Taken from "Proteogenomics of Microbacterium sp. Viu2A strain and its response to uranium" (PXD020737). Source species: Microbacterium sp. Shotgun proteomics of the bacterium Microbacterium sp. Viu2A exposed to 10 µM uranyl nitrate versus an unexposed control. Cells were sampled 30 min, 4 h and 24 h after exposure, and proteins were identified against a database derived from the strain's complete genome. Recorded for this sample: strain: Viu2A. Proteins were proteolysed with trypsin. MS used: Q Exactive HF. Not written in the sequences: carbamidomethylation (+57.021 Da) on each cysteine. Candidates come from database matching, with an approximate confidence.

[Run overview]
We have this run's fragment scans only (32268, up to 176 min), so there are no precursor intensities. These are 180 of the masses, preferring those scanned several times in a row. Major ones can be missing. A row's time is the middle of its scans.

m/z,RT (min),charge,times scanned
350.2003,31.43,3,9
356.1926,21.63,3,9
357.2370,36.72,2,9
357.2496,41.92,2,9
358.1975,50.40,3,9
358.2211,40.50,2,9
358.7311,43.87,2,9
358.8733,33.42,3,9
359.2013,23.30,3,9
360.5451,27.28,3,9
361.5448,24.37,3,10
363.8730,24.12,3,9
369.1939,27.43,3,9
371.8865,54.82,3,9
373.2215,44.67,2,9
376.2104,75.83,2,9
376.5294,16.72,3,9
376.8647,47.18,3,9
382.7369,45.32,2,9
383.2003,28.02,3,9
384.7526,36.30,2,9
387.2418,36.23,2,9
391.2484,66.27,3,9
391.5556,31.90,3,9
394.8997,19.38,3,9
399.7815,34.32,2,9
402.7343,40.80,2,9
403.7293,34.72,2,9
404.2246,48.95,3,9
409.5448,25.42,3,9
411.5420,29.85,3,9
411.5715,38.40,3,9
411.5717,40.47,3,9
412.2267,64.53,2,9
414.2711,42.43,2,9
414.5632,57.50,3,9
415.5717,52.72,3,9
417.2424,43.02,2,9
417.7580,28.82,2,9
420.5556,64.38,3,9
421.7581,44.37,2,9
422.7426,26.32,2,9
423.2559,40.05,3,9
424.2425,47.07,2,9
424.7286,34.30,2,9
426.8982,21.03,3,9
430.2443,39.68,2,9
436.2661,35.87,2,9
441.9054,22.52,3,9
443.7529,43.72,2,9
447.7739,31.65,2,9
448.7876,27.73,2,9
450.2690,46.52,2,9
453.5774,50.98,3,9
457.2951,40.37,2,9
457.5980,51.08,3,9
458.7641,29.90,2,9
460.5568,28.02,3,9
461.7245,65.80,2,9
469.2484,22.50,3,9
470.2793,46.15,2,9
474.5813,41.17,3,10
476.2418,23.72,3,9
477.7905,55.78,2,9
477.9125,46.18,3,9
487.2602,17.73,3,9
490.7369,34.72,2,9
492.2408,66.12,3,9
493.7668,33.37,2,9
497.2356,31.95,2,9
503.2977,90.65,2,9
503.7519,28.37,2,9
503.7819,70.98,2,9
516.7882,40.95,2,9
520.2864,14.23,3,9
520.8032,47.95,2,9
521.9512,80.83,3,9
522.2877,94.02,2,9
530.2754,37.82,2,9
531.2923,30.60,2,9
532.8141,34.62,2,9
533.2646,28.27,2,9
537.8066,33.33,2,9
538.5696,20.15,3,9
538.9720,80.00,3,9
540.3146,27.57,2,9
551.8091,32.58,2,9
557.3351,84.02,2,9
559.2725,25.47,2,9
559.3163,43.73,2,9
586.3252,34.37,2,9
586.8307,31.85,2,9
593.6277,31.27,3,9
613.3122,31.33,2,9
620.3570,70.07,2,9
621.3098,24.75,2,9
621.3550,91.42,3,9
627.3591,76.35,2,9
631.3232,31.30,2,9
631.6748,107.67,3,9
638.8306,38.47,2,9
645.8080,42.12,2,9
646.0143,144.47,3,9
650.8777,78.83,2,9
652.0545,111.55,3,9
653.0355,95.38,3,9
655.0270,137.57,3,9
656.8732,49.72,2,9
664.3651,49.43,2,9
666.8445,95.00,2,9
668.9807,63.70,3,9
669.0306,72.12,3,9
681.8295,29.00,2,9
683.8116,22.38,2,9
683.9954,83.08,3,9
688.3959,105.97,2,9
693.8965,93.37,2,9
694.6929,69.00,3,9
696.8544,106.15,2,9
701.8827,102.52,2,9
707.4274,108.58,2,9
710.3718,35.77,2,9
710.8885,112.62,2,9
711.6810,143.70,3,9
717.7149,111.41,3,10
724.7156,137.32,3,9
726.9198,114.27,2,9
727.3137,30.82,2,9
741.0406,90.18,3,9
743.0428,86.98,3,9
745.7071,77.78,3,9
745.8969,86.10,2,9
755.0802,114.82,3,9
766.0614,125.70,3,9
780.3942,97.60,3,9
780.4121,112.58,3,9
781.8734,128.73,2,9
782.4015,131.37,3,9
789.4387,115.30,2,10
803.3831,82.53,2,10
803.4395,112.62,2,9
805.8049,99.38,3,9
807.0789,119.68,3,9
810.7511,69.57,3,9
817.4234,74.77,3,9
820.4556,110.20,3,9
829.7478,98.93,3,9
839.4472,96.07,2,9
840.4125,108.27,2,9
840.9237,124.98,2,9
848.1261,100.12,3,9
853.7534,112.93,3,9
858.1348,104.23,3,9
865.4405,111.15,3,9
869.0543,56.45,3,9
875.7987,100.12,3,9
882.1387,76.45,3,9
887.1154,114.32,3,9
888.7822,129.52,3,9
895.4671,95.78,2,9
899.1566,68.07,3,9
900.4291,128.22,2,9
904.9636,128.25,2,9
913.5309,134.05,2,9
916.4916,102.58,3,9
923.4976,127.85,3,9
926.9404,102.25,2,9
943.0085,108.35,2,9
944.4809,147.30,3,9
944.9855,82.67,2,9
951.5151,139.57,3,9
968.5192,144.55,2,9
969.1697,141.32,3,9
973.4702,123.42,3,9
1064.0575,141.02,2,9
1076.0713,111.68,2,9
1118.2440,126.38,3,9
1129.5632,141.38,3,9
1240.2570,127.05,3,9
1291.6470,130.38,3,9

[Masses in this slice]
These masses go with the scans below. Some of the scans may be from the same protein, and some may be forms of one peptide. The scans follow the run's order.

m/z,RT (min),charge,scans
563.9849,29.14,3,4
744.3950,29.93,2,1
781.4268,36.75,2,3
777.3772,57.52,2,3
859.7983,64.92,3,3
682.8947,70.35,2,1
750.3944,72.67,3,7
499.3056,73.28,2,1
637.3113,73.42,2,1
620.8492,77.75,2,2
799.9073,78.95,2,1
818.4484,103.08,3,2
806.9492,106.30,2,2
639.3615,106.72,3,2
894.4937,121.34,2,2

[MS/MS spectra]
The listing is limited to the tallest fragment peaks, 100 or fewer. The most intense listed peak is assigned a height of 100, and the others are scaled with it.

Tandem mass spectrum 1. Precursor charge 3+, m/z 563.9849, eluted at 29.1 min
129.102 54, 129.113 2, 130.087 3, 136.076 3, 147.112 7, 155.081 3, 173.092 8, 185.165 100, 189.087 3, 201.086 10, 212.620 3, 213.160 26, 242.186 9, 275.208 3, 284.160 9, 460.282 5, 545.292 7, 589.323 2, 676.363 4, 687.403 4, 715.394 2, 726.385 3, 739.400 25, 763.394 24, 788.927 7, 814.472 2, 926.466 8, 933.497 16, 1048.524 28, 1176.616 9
Assignments: y1-H2O (129.102), y1-NH3 (130.087), y1 (147.112), a2 (185.165), internal ST (189.087), b2 (213.160), internal LK (242.186), y2 (275.208), y4 (460.282), y5 (589.323), y6 (676.363), y14++ (739.400), y7 (763.394), y15++ (788.927), b8 (814.472), y9 (933.497), y10 (1048.524), y11 (1176.616)
Call: IVSTLKDGISSENAKK, probability 0.99

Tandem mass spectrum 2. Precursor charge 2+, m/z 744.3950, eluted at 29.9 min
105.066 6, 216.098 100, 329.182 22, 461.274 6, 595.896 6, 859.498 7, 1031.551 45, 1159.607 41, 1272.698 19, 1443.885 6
Assignments: b2 (216.098), b3 (329.182), y4 (461.274), y7 (859.498), y9 (1031.551), y10 (1159.607), y11 (1272.698)
Call: SQIQGDELRVQSK, probability 0.90

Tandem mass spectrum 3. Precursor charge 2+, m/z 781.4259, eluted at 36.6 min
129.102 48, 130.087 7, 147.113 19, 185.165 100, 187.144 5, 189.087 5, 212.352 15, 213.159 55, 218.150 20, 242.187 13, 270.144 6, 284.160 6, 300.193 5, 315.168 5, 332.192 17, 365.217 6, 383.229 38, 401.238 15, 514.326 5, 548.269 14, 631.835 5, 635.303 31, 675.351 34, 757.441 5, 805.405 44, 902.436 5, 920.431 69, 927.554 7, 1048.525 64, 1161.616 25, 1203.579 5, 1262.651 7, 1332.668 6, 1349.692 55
Compared with scan 1, the neutral mass is about 128.10 Da lighter. Recurring here: that scan's b2 and y1. Shifted by that mass: scan 1's y4 to 332.192 (y3 here), y6 to 548.269 (y5 here), y7 to 635.303 (y6 here), y9 to 805.405 (y8 here), y10 to 920.431 (y9 here).
Assignments: y1-H2O (129.102), y1-NH3 (130.087), y1 (147.113), a2 (185.165), internal ST (189.087), b2 (213.159), y2 (218.150), internal LK (242.187), b3 (300.193), y3-NH3 (315.168), y3 (332.192), b4-H2O (383.229), b4 (401.238), b5 (514.326), y5 (548.269), y12++ (631.835), y6 (635.303), y13++ (675.351), b7 (757.441), y8 (805.405), y9-H2O (902.436), y9 (920.431), b9 (927.554), y10 (1048.525), y11 (1161.616), y12 (1262.651), y13-NH3 (1332.668), y13 (1349.692)
Call: IVSTLKDGISSENAK, probability 0.99

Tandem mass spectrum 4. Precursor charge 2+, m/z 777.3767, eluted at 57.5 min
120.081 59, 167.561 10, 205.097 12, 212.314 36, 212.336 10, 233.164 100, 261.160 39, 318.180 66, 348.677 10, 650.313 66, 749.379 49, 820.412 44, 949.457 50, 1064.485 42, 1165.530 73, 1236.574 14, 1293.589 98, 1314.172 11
Assignments: imm F (120.081), internal FG (205.097), a2 (233.164), b2 (261.160), b3 (318.180), y6 (650.313), y7 (749.379), y8 (820.412), y9 (949.457), y10 (1064.485), y11 (1165.530), y12 (1236.574), y13 (1293.589)
Call: LFGATDEAVSTESAR, probability 0.99

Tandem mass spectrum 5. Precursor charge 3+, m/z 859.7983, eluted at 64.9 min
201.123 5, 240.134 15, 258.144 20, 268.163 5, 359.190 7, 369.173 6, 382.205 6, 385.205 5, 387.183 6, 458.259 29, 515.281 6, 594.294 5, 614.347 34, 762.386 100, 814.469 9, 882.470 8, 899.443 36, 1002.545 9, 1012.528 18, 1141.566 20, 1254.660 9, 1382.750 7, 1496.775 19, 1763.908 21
Assignments: b2 (201.123), internal KE-H2O (240.134), internal KE (258.144), internal VPA (268.163), internal KET (359.190), internal PAVN (382.205), internal ETGV (387.183), b4 (458.259), y4 (594.294), y6 (762.386), b8 (814.469), y15++ (882.470), y7 (899.443), y8 (1012.528), y9 (1141.566), y10 (1254.660), y12 (1496.775), y15 (1763.908)
Call: TVKETGVVPAVNQIELHPAYQQR, probability 0.90

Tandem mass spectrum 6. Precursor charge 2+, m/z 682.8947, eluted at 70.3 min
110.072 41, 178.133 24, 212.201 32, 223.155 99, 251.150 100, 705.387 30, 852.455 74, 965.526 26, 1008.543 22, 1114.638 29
Assignments: imm H (110.072), a2 (223.155), b2 (251.150), y10 (1114.638)
Call: HLPVETISVELK, probability 0.60

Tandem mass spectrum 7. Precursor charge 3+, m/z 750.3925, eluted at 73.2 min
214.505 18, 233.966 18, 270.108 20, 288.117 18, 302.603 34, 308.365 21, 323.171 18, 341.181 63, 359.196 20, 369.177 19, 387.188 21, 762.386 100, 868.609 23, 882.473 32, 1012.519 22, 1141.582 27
Compared with scan 5, the neutral mass is about 328.22 Da lighter. Shared peaks include that scan's y6, y8, y9 and y15++.
Assignments: b3-H2O (270.108), b3 (288.117), b4-H2O (369.177), b4 (387.188), y6 (762.386), y15++ (882.473), y8 (1012.519), y9 (1141.582)
Call: ETGVVPAVNQIELHPAYQQR, probability 0.90

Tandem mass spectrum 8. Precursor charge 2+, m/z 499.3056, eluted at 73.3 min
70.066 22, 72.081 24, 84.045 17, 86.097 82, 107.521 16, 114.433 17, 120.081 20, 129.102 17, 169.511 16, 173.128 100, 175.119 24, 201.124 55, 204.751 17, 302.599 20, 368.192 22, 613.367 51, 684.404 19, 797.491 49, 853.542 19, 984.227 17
Assignments: imm P (70.066), imm V (72.081), imm E-H2O (84.045), imm L/I (86.097), a2 (173.128), y1 (175.119), b2 (201.124), y5 (613.367), y6 (684.404), y7 (797.491)
Call: SLLAPEVLR, probability 0.99

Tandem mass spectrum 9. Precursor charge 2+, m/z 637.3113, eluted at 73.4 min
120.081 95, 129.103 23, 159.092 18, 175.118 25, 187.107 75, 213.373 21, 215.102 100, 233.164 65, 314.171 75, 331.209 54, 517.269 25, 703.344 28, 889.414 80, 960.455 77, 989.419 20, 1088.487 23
Assignments: imm W (159.092), y1 (175.118), a2 (187.107), b2 (215.102), b3 (314.171), y3 (331.209), y5 (517.269), y7 (703.344), y8 (889.414), y9 (960.455)
Call: DVVAWADAN(deam)GVR, probability 0.98

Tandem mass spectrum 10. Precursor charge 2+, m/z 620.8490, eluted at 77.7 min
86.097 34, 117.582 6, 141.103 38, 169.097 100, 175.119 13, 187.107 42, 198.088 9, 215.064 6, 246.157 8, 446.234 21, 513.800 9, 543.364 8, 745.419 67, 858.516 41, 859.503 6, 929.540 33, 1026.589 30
Assignments: imm L/I (86.097), internal PA-CO (141.103), internal PA (169.097), y1 (175.119), a2 (187.107), y10++ (513.800), y5 (543.364), y7 (745.419), y9 (929.540), y10 (1026.589)
Call: DVPAISDVAVVR, probability 0.99

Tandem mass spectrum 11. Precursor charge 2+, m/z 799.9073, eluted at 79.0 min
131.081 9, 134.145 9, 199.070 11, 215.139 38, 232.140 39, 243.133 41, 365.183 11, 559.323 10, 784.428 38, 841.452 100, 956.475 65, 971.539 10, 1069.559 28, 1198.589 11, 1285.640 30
Assignments: a2 (215.139), y2 (232.140), b2 (243.133)
Call: ELPWEDALRAWGR, probability 0.40

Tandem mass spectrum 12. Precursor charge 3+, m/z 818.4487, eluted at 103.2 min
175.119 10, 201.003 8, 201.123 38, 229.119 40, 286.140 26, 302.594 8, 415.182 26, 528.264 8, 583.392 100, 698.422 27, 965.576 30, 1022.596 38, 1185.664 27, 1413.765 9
Assignments: y1 (175.119), a2 (201.123), b2 (229.119), b3 (286.140), b4 (415.182), y5 (583.392), y6 (698.422), y9 (965.576), y10 (1022.596), y11 (1185.664), y13 (1413.765)
Call: VEGEVLLDGKDLYGPGIDPVLVR, probability 0.90

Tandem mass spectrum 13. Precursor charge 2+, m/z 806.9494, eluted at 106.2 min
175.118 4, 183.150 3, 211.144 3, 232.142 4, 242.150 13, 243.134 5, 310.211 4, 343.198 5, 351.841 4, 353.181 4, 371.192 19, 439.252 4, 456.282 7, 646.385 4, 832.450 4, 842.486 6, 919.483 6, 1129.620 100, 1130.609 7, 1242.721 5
Assignments: y1 (175.118), internal LP-CO (183.150), internal LP (211.144), y2 (232.142), b3 (242.150), internal LE (243.134), a4 (343.198), b4-H2O (353.181), b4 (371.192), y6 (646.385), y8 (832.450), y9 (919.483), y11 (1129.620), y12 (1242.721)
Call: AGLELPLSADSLTIGR, probability 0.99

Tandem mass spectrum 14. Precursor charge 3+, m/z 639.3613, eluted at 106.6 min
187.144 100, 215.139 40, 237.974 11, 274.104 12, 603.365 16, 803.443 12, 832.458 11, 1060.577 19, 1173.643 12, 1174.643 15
Assignments: a2 (187.144), b2 (215.139), y7 (832.458), y9 (1060.577), y10 (1173.643), y10 isotope (1174.643)
Call: TLVAGSTILDLALDETRK, probability 0.60

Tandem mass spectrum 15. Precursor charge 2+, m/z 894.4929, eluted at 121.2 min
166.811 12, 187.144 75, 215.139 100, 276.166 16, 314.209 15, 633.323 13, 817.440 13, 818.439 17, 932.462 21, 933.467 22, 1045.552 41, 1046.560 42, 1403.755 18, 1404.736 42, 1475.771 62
Assignments: a2 (187.144), b2 (215.139), y2 (276.166), b3 (314.209), y5 (633.323), y7 (817.440), y8 (932.462), y8 isotope (933.467), y9 (1045.552), y9 isotope (1046.560), y13 (1403.755)
Call: TLVAGSTILDLALDETR, probability 0.99

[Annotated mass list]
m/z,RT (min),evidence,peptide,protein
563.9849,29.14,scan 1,IVSTLKDGISSENAKK,YajQ family cyclic di-GMP-binding protein (A0ACD4B4C5)
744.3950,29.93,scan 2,SQIQGDELRVQSK,YajQ family cyclic di-GMP-binding protein (A0ACD4B4C5)
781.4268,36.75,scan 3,IVSTLKDGISSENAK,YajQ family cyclic di-GMP-binding protein (A0ACD4B4C5)
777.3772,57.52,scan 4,LFGATDEAVSTESAR,Sphingosine kinase (A0A4Y4B5I1)
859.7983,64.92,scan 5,TVKETGVVPAVNQIELHPAYQQR,"2,5-diketo-D-gluconic acid reductase (A0A4Y4B5M7)"
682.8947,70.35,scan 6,HLPVETISVELK (uncertain),"Sphingosine kinase (A0A4Y4B5I1), if the peptide is right"
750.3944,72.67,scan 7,ETGVVPAVNQIELHPAYQQR,"2,5-diketo-D-gluconic acid reductase (A0A4Y4B5M7)"
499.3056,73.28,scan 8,SLLAPEVLR,crtI
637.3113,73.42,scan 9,DVVAWADAN(deam)GVR,"2,5-diketo-D-gluconic acid reductase (A0A4Y4B5M7)"
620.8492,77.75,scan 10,DVPAISDVAVVR,murA
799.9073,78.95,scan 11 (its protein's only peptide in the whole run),ELPWEDALRAWGR (only a guess),"Tetracycline repressor, C-all-alpha domain protein (A0A4Y3QK90), if the peptide is right (rests on one peptide)"
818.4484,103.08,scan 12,VEGEVLLDGKDLYGPGIDPVLVR,pstB
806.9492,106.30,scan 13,AGLELPLSADSLTIGR,FHA domain-containing protein (A0AAD3ZX49)
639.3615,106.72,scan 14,TLVAGSTILDLALDETRK (uncertain),"alaS, if the peptide is right"
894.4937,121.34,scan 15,TLVAGSTILDLALDETR,alaS

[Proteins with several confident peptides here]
- Scans 1, 2 and 3: 3 peptides of YajQ family cyclic di-GMP-binding protein (NMQ05_14680, A0ACD4B4C5, Microbacterium maritypicum). These scans cover residues 93-108 and 123-135 of its 162 residues.
- Scans 5, 7 and 9: 3 peptides of 2,5-diketo-D-gluconic acid reductase (MLI01_06650, A0A4Y4B5M7, Microbacterium maritypicum). These scans cover residues 149-183 of its 278 residues.